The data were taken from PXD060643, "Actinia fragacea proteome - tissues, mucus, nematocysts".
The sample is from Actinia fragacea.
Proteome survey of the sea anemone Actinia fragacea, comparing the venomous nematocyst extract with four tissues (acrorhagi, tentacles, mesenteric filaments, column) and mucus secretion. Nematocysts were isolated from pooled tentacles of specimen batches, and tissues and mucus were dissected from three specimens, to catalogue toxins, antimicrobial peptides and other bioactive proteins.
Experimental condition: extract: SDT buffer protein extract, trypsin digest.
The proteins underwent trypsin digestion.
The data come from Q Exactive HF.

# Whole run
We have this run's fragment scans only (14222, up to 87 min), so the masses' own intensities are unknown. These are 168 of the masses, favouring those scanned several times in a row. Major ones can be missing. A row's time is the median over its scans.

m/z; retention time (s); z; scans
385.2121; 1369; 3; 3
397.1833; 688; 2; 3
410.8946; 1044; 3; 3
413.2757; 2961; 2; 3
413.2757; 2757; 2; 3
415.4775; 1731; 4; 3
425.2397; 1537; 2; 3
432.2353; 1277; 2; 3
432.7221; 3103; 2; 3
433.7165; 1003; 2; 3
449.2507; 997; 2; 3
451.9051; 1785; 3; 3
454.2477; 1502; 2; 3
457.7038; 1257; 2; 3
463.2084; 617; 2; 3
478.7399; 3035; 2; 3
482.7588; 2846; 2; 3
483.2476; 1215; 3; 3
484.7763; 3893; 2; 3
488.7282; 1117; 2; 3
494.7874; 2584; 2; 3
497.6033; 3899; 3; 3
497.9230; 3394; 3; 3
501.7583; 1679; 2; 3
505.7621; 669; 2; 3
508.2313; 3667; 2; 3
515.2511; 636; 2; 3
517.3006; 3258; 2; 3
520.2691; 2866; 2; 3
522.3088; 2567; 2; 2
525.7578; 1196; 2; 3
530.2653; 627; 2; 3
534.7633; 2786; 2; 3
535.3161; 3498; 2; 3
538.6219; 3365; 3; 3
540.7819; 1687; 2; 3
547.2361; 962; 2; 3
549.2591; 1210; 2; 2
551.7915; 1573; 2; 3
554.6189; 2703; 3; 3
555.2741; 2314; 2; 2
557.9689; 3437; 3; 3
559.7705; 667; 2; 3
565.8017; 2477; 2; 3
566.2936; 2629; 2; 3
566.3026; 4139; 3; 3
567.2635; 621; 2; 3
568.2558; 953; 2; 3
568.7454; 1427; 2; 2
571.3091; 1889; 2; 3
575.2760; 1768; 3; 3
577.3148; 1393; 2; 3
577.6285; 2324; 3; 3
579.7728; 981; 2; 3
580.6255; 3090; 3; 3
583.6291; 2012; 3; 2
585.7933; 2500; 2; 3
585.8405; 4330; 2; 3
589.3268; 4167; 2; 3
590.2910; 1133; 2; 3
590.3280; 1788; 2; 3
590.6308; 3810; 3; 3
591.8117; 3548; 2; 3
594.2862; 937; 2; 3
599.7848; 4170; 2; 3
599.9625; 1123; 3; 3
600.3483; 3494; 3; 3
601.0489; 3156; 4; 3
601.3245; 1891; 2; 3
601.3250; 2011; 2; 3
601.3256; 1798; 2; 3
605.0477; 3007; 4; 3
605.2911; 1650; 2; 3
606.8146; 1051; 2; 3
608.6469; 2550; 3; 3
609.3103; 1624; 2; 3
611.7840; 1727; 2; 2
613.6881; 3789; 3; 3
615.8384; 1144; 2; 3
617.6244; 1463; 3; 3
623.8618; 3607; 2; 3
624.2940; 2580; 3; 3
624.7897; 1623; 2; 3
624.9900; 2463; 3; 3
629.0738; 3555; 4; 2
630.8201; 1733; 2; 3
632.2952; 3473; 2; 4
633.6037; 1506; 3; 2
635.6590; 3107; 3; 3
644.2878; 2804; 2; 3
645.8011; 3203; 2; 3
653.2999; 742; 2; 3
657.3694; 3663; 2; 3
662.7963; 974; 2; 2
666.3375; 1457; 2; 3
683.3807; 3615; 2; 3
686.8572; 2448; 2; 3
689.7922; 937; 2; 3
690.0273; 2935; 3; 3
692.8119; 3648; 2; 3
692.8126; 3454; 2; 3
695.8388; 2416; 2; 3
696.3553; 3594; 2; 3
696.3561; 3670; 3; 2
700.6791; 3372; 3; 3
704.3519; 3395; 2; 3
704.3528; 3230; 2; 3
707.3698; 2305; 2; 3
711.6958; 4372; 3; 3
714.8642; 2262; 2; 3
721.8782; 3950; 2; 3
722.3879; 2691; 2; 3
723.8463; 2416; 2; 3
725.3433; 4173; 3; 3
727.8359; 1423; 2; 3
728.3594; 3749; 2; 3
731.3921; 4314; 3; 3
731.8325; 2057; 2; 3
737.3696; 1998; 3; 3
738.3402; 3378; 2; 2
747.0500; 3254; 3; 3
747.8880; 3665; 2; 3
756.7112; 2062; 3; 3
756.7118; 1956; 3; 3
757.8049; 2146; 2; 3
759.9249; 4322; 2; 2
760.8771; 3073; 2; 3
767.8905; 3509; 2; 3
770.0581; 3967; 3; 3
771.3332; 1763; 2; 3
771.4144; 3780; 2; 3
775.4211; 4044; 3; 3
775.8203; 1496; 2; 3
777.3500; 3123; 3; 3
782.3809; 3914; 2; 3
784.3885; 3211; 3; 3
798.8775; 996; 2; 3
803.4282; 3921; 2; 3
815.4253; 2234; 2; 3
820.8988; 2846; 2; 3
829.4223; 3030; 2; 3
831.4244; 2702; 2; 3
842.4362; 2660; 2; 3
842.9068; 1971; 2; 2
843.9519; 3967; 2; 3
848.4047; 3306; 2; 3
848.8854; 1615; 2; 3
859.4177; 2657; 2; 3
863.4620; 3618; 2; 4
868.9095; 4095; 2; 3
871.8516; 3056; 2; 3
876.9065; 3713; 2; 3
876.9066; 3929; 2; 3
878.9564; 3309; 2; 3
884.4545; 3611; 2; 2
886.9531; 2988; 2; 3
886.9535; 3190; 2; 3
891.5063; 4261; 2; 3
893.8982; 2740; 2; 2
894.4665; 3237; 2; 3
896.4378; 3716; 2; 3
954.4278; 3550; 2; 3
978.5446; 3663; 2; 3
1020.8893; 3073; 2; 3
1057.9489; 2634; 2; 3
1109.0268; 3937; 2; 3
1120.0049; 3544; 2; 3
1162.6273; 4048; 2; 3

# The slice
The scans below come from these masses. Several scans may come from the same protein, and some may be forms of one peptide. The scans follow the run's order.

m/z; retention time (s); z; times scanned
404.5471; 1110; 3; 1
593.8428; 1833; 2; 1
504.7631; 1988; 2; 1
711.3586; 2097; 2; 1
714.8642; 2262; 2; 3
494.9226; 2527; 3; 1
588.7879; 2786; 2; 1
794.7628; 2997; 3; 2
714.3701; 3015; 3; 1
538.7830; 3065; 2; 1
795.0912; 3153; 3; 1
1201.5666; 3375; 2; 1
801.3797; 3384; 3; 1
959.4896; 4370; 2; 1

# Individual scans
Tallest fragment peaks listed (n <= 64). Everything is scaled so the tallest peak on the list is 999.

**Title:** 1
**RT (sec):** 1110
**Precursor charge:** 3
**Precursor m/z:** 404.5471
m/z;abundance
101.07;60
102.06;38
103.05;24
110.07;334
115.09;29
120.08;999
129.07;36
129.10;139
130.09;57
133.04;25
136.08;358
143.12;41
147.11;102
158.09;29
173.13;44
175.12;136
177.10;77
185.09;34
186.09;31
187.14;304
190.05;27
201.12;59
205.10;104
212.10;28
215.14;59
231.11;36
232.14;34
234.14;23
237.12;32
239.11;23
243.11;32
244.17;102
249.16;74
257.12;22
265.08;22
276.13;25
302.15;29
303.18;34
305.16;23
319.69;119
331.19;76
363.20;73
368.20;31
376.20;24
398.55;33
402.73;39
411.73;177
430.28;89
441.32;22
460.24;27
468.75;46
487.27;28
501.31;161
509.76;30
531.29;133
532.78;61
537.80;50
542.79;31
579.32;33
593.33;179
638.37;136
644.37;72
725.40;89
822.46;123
Fragment matches: 175.12 y1, 232.14 y2, 430.28 y4, 501.31 y5, 638.37 y6, 319.69 y6^2, 725.40 y7, 363.20 y7^2, 822.46 y8, 411.73 y8^2, 468.75 y9^2, 532.78 y11^2, 205.10 b2, 276.13 b3, 158.09 y1-17, 402.73 y8-18^2, 460.24 y9-17^2, 177.10 a2, 101.07 internal GA-28, 129.07 internal GA, 185.09 internal PS, 186.09 internal AN, 212.10 internal NP, 243.11 internal GAN, 110.07 imm(H), 120.08 imm(F)
Proposed peptides: {"FGANPSHAVVGR": "99%"}
Source protein: Melanotransferrin-like (LOC116294813, A0A6P8HPN3, Actinia tenebrosa)

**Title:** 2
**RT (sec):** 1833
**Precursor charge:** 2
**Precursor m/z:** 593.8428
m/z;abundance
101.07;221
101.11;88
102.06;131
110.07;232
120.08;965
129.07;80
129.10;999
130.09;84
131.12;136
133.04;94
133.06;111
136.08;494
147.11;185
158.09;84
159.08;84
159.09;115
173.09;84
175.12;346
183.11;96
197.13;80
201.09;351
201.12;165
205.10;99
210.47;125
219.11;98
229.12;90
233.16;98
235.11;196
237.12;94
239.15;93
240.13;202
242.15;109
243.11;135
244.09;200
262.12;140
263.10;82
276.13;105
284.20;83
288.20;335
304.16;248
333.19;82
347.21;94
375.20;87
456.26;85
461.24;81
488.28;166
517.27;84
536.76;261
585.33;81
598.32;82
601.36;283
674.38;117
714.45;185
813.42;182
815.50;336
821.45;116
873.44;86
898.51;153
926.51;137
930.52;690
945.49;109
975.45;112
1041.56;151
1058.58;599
Fragment matches: 175.12 y1, 288.20 y2, 488.28 y4, 601.36 y5, 714.45 y6, 815.50 y7, 930.52 y8, 1058.58 y9, 158.09 y1-17, 1041.56 y9-17, 239.15 b2-18, 240.13 b2-17, 101.11 a1, 585.33 parent-17^2, 101.07 imm(Q), 102.06 imm(E)
Proposed peptides: {"KQDTIIAELR": "99%"}
Source protein: Muscle M-line assembly protein unc-89-like (LOC116288149, A0A6P8HDN6, Actinia tenebrosa)

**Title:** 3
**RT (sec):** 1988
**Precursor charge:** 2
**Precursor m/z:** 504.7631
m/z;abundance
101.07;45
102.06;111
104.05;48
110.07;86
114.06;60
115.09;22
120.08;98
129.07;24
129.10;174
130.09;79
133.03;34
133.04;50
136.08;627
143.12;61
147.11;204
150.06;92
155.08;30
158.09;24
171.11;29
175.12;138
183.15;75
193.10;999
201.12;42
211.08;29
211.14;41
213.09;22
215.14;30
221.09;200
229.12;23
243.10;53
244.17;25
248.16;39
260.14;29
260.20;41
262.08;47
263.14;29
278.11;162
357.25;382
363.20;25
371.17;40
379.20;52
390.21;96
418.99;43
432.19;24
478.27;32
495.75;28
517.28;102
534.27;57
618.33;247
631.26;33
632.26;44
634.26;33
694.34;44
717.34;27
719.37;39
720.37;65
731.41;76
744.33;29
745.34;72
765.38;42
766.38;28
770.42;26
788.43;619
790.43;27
Fragment matches: 147.11 y1, 260.20 y2, 357.25 y3, 517.28 y4, 618.33 y5, 731.41 y6, 788.43 y7, 221.09 b2, 278.11 b3, 129.10 y1-18, 130.09 y1-17, 770.42 y7-18, 634.26 b6-18, 193.10 a2, 495.75 parent-18^2, 143.12 internal GL-28, 171.11 internal GL, 183.15 internal PI-28, 211.14 internal PI, 215.14 internal LT, 262.08 internal TC[+57.0215], 371.17 internal C[+57.0215]PI, 432.19 internal GLTC[+57.0215], 133.04 imm(C(cam)), 136.08 imm(Y)
Proposed peptides: {"GYGLTC[+57.0215]PIK": "99%"}
Source protein: NPC intracellular cholesterol transporter 2-like (LOC116305191, A0A6P8IUF0, Actinia tenebrosa)

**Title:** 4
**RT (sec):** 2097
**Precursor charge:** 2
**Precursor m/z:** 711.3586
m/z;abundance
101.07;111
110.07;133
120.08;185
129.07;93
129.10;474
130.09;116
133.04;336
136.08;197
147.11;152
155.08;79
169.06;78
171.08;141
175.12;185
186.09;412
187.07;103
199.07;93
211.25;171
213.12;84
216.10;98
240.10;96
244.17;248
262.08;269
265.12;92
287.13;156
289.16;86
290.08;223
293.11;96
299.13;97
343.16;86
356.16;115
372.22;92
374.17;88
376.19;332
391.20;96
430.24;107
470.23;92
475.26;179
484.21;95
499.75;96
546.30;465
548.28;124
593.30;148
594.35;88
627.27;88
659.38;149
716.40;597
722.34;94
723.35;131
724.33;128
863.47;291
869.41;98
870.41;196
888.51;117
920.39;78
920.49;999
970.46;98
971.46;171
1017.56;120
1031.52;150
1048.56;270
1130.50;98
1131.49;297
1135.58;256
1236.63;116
Fragment matches: 175.12 y1, 289.16 y3, 376.19 y4, 475.26 y5, 546.30 y6, 659.38 y7, 716.40 y8, 863.47 y9, 920.49 y10, 1048.56 y11, 1135.58 y12, 1236.63 y13, 186.09 b2, 287.13 b3, 374.17 b4, 1031.52 y11-17, 169.06 b2-17, 356.16 b4-18, 484.21 b5-18, 216.10 internal NT, 101.07 imm(Q), 120.08 imm(F)
Proposed peptides: {"ANTSQGFGIAVSGGR": "99%"}
Source protein: Tight junction protein ZO-1-like isoform X1 (LOC116307187, A0A6P8J083, Actinia tenebrosa)

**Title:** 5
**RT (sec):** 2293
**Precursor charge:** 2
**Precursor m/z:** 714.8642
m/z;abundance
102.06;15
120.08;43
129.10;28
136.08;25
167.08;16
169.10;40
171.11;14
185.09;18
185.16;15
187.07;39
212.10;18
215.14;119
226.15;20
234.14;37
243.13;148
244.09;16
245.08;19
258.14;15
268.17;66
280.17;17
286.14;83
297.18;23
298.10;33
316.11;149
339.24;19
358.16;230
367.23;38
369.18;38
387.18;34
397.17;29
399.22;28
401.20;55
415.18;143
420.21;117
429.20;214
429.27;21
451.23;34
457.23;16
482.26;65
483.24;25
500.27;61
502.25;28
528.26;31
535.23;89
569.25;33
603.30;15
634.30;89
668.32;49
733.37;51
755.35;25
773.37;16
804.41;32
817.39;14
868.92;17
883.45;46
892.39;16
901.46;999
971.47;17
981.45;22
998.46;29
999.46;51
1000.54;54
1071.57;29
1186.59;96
Fragment matches: 234.14 y2, 420.21 y4, 535.23 y5, 634.30 y6, 733.37 y7, 804.41 y8, 901.46 y9, 451.23 y9^2, 1071.57 y11, 1186.59 y12, 243.13 b2, 358.16 b3, 429.20 b4, 528.26 b5, 129.10 y1-18, 883.45 y9-18, 215.14 a2, 401.20 a4, 500.27 a5, 169.10 internal PA, 171.11 internal AV, 187.07 internal DA, 245.08 internal ED, 268.17 internal AVP, 286.14 internal DAV, 298.10 internal EDA-18, 316.11 internal EDA, 367.23 internal VPAV, 415.18 internal EDAV, 482.26 internal PAVVD, 102.06 imm(E)
Proposed peptides: {"IEDAVPAVVDGESK": "99%"}
Source protein: Failed axon connections homolog (LOC116292858, A0A6P8HM51, Actinia tenebrosa)

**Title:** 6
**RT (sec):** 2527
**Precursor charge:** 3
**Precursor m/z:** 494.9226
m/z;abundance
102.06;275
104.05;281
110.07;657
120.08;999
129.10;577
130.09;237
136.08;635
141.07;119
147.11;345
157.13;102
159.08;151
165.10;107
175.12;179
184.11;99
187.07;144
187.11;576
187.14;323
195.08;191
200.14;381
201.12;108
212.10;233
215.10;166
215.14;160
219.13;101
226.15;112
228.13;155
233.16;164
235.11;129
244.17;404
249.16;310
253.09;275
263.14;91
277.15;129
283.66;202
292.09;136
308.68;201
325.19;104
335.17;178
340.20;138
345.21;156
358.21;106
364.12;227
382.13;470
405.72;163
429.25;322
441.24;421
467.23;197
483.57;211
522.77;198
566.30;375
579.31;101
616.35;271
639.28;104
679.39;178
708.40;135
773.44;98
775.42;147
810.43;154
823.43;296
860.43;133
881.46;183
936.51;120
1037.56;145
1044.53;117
Fragment matches: 147.11 y1, 244.17 y2, 358.21 y3, 429.25 y4, 566.30 y5, 283.66 y5^2, 679.39 y6, 340.20 y6^2, 810.43 y7, 405.72 y7^2, 881.46 y8, 441.24 y8^2, 1044.53 y9, 522.77 y9^2, 579.31 y10^2, 212.10 b2, 129.10 y1-18, 130.09 y1-17, 226.15 y2-18, 195.08 b2-17, 184.11 a2, 325.19 internal PNL, 104.05 imm(M), 110.07 imm(H), 136.08 imm(Y)
Proposed peptides: {"NPNLYAMLHANPK": "99%"}
Source protein: Stress-induced-phosphoprotein 1 (LOC116296946, A0A6P8I070, Actinia tenebrosa)

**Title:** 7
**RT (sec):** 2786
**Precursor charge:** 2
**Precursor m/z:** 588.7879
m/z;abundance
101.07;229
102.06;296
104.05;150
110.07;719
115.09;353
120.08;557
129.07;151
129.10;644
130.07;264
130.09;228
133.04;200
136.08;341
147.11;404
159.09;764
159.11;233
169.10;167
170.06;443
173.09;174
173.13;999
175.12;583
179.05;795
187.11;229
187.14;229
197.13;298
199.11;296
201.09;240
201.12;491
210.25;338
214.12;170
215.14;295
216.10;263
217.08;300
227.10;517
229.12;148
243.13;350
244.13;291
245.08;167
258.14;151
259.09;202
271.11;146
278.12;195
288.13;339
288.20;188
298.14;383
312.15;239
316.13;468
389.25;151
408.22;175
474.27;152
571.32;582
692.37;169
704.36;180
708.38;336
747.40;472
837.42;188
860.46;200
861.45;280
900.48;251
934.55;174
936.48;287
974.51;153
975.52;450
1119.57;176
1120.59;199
Fragment matches: 147.11 y1, 408.22 y3, 747.40 y6, 861.45 y7, 316.13 b2, 129.10 y1-18, 130.09 y1-17, 288.13 a2, 102.06 imm(E), 120.08 imm(F), 159.09 imm(W)
Proposed peptides: {"WENPELNFK": "65%", "another sequence or form": "35%"}
Source protein: Peptidase M20 domain-containing protein 2 (LOC116304721, A0A6P8IWG2, Actinia tenebrosa), if the peptide is right

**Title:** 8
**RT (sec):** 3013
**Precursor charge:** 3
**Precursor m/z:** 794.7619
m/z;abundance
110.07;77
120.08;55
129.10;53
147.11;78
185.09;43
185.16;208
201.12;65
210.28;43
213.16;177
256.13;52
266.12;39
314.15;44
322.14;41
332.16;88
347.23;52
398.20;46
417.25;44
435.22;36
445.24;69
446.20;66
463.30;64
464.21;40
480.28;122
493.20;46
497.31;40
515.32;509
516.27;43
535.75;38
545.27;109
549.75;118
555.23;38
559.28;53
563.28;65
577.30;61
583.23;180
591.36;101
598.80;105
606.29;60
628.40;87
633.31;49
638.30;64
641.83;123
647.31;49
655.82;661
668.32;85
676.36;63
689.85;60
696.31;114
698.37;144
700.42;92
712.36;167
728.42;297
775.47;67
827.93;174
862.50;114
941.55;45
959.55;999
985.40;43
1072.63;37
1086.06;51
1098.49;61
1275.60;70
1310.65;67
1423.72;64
Fragment matches: 147.11 y1, 347.23 y3, 515.32 y5, 628.40 y6, 775.47 y7, 862.50 y8, 959.55 y9, 480.28 y9^2, 1072.63 y10, 827.93 y15^2, 213.16 b2, 463.30 b4, 591.36 b5, 728.42 b6, 598.80 b10^2, 1310.65 b11, 655.82 b11^2, 1423.72 b12, 712.36 b12^2, 129.10 y1-18, 201.12 y4-17^2, 497.31 y5-18, 941.55 y9-18, 647.31 b11-17^2, 185.16 a2, 700.42 a6, 185.09 internal PS, 256.13 internal PAS, 266.12 internal HQ, 314.15 internal PSF-18, 332.16 internal PSF, 445.24 internal IPSF, 516.27 internal LHQH, 583.23 internal PPC[+57.0215]NN, 696.31 internal PPC[+57.0215]NNI, 110.07 imm(H), 120.08 imm(F)
Proposed peptides: {"VILHQHPPC[+57.0215]NNIPSFLPASLK": "99%"}
Source protein: Failed axon connections homolog (LOC116292858, A0A6P8HM51, Actinia tenebrosa)

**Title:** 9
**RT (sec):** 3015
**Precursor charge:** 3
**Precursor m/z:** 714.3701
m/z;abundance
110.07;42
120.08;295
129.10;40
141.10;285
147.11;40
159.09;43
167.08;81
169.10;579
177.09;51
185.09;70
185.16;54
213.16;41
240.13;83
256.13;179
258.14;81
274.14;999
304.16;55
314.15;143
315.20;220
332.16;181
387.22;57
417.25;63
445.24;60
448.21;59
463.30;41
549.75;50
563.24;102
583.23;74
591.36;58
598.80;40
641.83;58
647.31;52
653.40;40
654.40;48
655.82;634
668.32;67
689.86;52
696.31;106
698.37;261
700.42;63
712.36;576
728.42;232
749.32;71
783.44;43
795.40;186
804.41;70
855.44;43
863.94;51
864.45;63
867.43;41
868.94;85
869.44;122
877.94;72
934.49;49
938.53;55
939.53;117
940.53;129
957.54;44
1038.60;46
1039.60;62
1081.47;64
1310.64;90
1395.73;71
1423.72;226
Against scan 8, the neutral mass is about 241.18 Da lighter. Recurring here: scan 8's b4, b5, b6, b10^2, b11, b11^2, b12 and b12^2. Shifted by that mass: scan 8's y5 to 274.14 (y3 here), y6 to 387.22 (y4 here).
Fragment matches: 177.09 y2, 274.14 y3, 387.22 y4, 213.16 b2, 463.30 b4, 591.36 b5, 728.42 b6, 598.80 b10^2, 1310.64 b11, 655.82 b11^2, 1423.72 b12, 712.36 b12^2, 804.41 b14^2, 877.94 b15^2, 934.49 b16^2, 256.13 y3-18, 647.31 b11-17^2, 795.40 b14-18^2, 868.94 b15-18^2, 185.16 a2, 700.42 a6, 1395.73 a12, 141.10 internal PA-28, 167.08 internal PS-18, 169.10 internal PA, 185.09 internal PS, 314.15 internal PSF-18, 332.16 internal PSF, 445.24 internal IPSF, 583.23 internal PPC[+57.0215]NN, 696.31 internal PPC[+57.0215]NNI, 110.07 imm(H), 120.08 imm(F), 869.44 b15-18^2 isotope
Proposed peptides: {"VILHQHPPC[+57.0215]NNIPSFLPAS": "99%"}
Source protein: Failed axon connections homolog (LOC116292858, A0A6P8HM51, Actinia tenebrosa)

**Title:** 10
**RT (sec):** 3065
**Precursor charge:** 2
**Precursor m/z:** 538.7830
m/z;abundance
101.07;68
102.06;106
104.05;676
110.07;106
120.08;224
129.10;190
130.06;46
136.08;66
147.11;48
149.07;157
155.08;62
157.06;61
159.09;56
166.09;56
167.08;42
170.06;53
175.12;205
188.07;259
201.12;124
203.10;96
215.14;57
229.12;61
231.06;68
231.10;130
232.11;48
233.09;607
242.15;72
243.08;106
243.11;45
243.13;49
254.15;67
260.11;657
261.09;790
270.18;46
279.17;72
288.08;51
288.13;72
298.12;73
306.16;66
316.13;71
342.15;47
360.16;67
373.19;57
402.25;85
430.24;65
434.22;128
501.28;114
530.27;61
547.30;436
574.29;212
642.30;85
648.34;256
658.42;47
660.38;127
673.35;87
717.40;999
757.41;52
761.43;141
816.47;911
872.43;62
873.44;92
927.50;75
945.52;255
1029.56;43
Fragment matches: 175.12 y1, 306.16 y2, 434.22 y3, 547.30 y4, 660.38 y5, 717.40 y6, 816.47 y7, 945.52 y8, 261.09 b2, 360.16 b3, 927.50 y8-18, 243.08 b2-18, 233.09 a2, 201.12 internal EV-28, 229.12 internal EV, 232.11 internal QM-28, 242.15 internal LQ, 260.11 internal QM, 270.18 internal VGI, 373.19 internal LQM, 101.07 imm(Q), 102.06 imm(E), 104.05 imm(M)
Proposed peptides: {"MEVGILQMR": "99%"}
Source protein: Stress-induced-phosphoprotein 1 (LOC116296946, A0A6P8I070, Actinia tenebrosa)

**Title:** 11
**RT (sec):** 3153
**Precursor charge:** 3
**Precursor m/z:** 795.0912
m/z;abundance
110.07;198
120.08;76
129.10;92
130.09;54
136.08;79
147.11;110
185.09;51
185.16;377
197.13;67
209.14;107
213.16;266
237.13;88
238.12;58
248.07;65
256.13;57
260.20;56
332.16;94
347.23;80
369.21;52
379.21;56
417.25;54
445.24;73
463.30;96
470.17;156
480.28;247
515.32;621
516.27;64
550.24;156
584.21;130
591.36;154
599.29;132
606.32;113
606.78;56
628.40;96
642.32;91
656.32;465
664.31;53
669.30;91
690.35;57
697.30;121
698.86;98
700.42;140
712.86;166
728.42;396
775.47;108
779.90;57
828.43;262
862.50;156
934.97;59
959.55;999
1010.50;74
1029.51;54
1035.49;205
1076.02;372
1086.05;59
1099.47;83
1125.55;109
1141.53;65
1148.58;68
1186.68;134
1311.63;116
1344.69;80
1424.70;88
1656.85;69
Compared with scan 8, the neutral mass is about 0.99 Da heavier. Shared peaks include scan 8's y1, y3, y5, y6, y7, y8, y9 and y9^2. Shifted by that mass, divided by the ion's charge: scan 8's b10^2 to 599.29, b11 to 1311.63, b11^2 to 656.32, b12 to 1424.70, b12^2 to 712.86.
Fragment matches: 147.11 y1, 260.20 y2, 347.23 y3, 515.32 y5, 628.40 y6, 775.47 y7, 862.50 y8, 959.55 y9, 480.28 y9^2, 1186.68 y11, 779.90 y14^2, 828.43 y15^2, 1029.51 y18^2, 1086.05 y19^2, 213.16 b2, 463.30 b4, 591.36 b5, 728.42 b6, 599.29 b10^2, 1311.63 b11, 656.32 b11^2, 1424.70 b12, 712.86 b12^2, 934.97 b16^2, 129.10 y1-18, 130.09 y1-17, 1010.50 b18-17^2, 185.16 a2, 700.42 a6, 185.09 internal PS, 238.12 internal PAS-18, 256.13 internal PAS, 332.16 internal PSF, 369.21 internal LPAS, 379.21 internal LHQ, 445.24 internal IPSF, 470.17 internal PPC[+57.0215]N[+0.9840], 516.27 internal LHQH, 584.21 internal PPC[+57.0215]N[+0.9840]N, 697.30 internal PPC[+57.0215]N[+0.9840]NI, 110.07 imm(H), 120.08 imm(F)
Proposed peptides: {"VILHQHPPC[+57.0215]N[+0.9840]NIPSFLPASLK": "95%"}
Source protein: Failed axon connections homolog (LOC116292858, A0A6P8HM51, Actinia tenebrosa)

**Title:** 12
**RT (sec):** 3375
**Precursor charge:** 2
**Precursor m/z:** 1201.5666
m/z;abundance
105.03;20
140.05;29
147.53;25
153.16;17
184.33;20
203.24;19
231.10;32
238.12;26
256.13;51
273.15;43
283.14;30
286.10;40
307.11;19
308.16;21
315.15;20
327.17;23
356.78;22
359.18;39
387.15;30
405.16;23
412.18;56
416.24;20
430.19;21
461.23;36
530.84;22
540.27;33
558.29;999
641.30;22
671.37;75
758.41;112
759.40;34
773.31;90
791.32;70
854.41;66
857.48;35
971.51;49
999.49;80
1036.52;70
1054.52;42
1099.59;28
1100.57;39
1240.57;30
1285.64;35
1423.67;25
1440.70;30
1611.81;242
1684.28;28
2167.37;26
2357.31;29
Fragment matches: 461.23 y4, 558.29 y5, 671.37 y6, 758.41 y7, 857.48 y8, 971.51 y9, 1285.64 y11, 1611.81 y14, 999.49 y18^2, 405.16 b4, 791.32 b8, 540.27 y5-18, 286.10 b3-18, 387.15 b4-18, 773.31 b8-18, 231.10 internal ET, 238.12 internal PTG-18, 256.13 internal PTG, 283.14 internal PGQ, 315.15 internal QW, 327.17 internal PTQ, 412.18 internal PGQE, 641.30 internal PTQWQ
Proposed peptides: {"SSETPTGMPTQWQNVSIPGQEK": "90%"}
Source protein: Tight junction protein ZO-1-like isoform X1 (LOC116307187, A0A6P8J083, Actinia tenebrosa)

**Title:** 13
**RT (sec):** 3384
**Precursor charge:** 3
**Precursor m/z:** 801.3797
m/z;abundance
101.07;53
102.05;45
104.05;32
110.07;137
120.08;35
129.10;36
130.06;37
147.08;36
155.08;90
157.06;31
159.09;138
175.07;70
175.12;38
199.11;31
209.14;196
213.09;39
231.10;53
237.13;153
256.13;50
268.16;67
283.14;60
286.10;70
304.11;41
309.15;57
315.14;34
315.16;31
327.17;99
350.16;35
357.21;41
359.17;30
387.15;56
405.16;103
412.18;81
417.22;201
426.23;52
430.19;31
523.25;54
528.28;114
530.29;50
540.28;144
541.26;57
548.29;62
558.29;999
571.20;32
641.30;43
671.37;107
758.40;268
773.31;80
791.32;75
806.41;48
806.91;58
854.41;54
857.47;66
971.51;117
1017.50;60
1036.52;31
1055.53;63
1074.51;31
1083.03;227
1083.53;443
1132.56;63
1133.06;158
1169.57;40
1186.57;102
The same neutral mass as scan 12, in a different charge state and at about the same time. The peaks in common include that scan's b4, b8, y5, y6, y7, y8 and y9.
Fragment matches: 558.29 y5, 671.37 y6, 758.40 y7, 857.47 y8, 971.51 y9, 806.41 y14^2, 175.07 b2, 304.11 b3, 405.16 b4, 791.32 b8, 129.10 y1-18, 540.28 y5-18, 541.26 y5-17, 157.06 b2-18, 286.10 b3-18, 387.15 b4-18, 773.31 b8-18, 147.08 a2, 155.08 internal PG, 199.11 internal TP, 213.09 internal ET-18, 231.10 internal ET, 256.13 internal PTG, 268.16 internal IPG, 283.14 internal PGQ, 309.15 internal PTQ-18, 315.14 internal QW, 327.17 internal PTQ, 412.18 internal PGQE, 641.30 internal PTQWQ, 101.07 imm(Q), 102.05 imm(E), 104.05 imm(M), 159.09 imm(W), 806.91 y14^2 isotope
Proposed peptides: {"SSETPTGMPTQWQNVSIPGQEK": "90%"}
Source protein: Tight junction protein ZO-1-like isoform X1 (LOC116307187, A0A6P8J083, Actinia tenebrosa)

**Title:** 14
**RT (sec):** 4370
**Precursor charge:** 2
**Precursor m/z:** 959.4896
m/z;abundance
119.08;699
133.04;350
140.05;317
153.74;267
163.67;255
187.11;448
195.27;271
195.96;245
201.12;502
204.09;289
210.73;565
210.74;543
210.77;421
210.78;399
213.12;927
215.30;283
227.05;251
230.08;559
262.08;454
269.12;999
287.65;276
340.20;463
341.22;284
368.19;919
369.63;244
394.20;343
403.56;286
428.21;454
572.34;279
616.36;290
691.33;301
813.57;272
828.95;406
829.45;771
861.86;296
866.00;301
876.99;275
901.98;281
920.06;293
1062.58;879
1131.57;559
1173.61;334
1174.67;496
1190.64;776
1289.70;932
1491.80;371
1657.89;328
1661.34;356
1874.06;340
Fragment matches: 616.36 y5, 1062.58 y9, 1190.64 y10, 1289.70 y11, 828.95 y15^2, 262.08 b2, 1173.61 y10-17, 133.04 imm(C(cam)), 829.45 y15^2 isotope
Proposed peptides: {"TC[+57.0215]PGNVVQGFIEIENLK": "90%"}
Source protein: Dipeptidyl peptidase 2-like (LOC116302681, A0A6P8ILP8, Actinia tenebrosa)

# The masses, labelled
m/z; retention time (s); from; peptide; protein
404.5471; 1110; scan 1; FGANPSHAVVGR; Melanotransferrin-like (A0A6P8HPN3)
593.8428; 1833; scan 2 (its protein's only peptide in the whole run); KQDTIIAELR; Muscle M-line assembly protein unc-89-like (A0A6P8HDN6) (rests on one peptide)
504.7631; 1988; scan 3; GYGLTC[+57.0215]PIK; NPC intracellular cholesterol transporter 2-like (A0A6P8IUF0)
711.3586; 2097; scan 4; ANTSQGFGIAVSGGR; Tight junction protein ZO-1-like isoform X1 (A0A6P8J083)
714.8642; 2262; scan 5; IEDAVPAVVDGESK; Failed axon connections homolog (A0A6P8HM51)
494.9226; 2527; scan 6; NPNLYAMLHANPK; Stress-induced-phosphoprotein 1 (A0A6P8I070)
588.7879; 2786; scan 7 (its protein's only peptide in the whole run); WENPELNFK (uncertain); Peptidase M20 domain-containing protein 2 (A0A6P8IWG2), if the peptide is right (rests on one peptide)
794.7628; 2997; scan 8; VILHQHPPC[+57.0215]NNIPSFLPASLK; Failed axon connections homolog (A0A6P8HM51)
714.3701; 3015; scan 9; VILHQHPPC[+57.0215]NNIPSFLPAS; Failed axon connections homolog (A0A6P8HM51)
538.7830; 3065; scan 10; MEVGILQMR; Stress-induced-phosphoprotein 1 (A0A6P8I070)
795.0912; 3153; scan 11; VILHQHPPC[+57.0215]N[+0.9840]NIPSFLPASLK; Failed axon connections homolog (A0A6P8HM51)
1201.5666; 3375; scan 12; SSETPTGMPTQWQNVSIPGQEK; Tight junction protein ZO-1-like isoform X1 (A0A6P8J083)
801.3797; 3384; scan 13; SSETPTGMPTQWQNVSIPGQEK; Tight junction protein ZO-1-like isoform X1 (A0A6P8J083)
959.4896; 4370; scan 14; TC[+57.0215]PGNVVQGFIEIENLK; Dipeptidyl peptidase 2-like (A0A6P8ILP8)

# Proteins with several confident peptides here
- Scans 4, 12 and 13: 2 peptides of Tight junction protein ZO-1-like isoform X1 (LOC116307187, A0A6P8J083, Actinia tenebrosa). These scans cover residues 233-247 and 1650-1671 of its 1685 residues.
- Scans 5, 8, 9 and 11: 3 peptides of Failed axon connections homolog (LOC116292858, A0A6P8HM51, Actinia tenebrosa). These scans cover residues 42-55 and 66-86 of its 402 residues.
- Scans 6 and 10: 2 peptides of Stress-induced-phosphoprotein 1 (LOC116296946, A0A6P8I070, Actinia tenebrosa). These scans cover residues 132-144 and 544-552 of its 552 residues.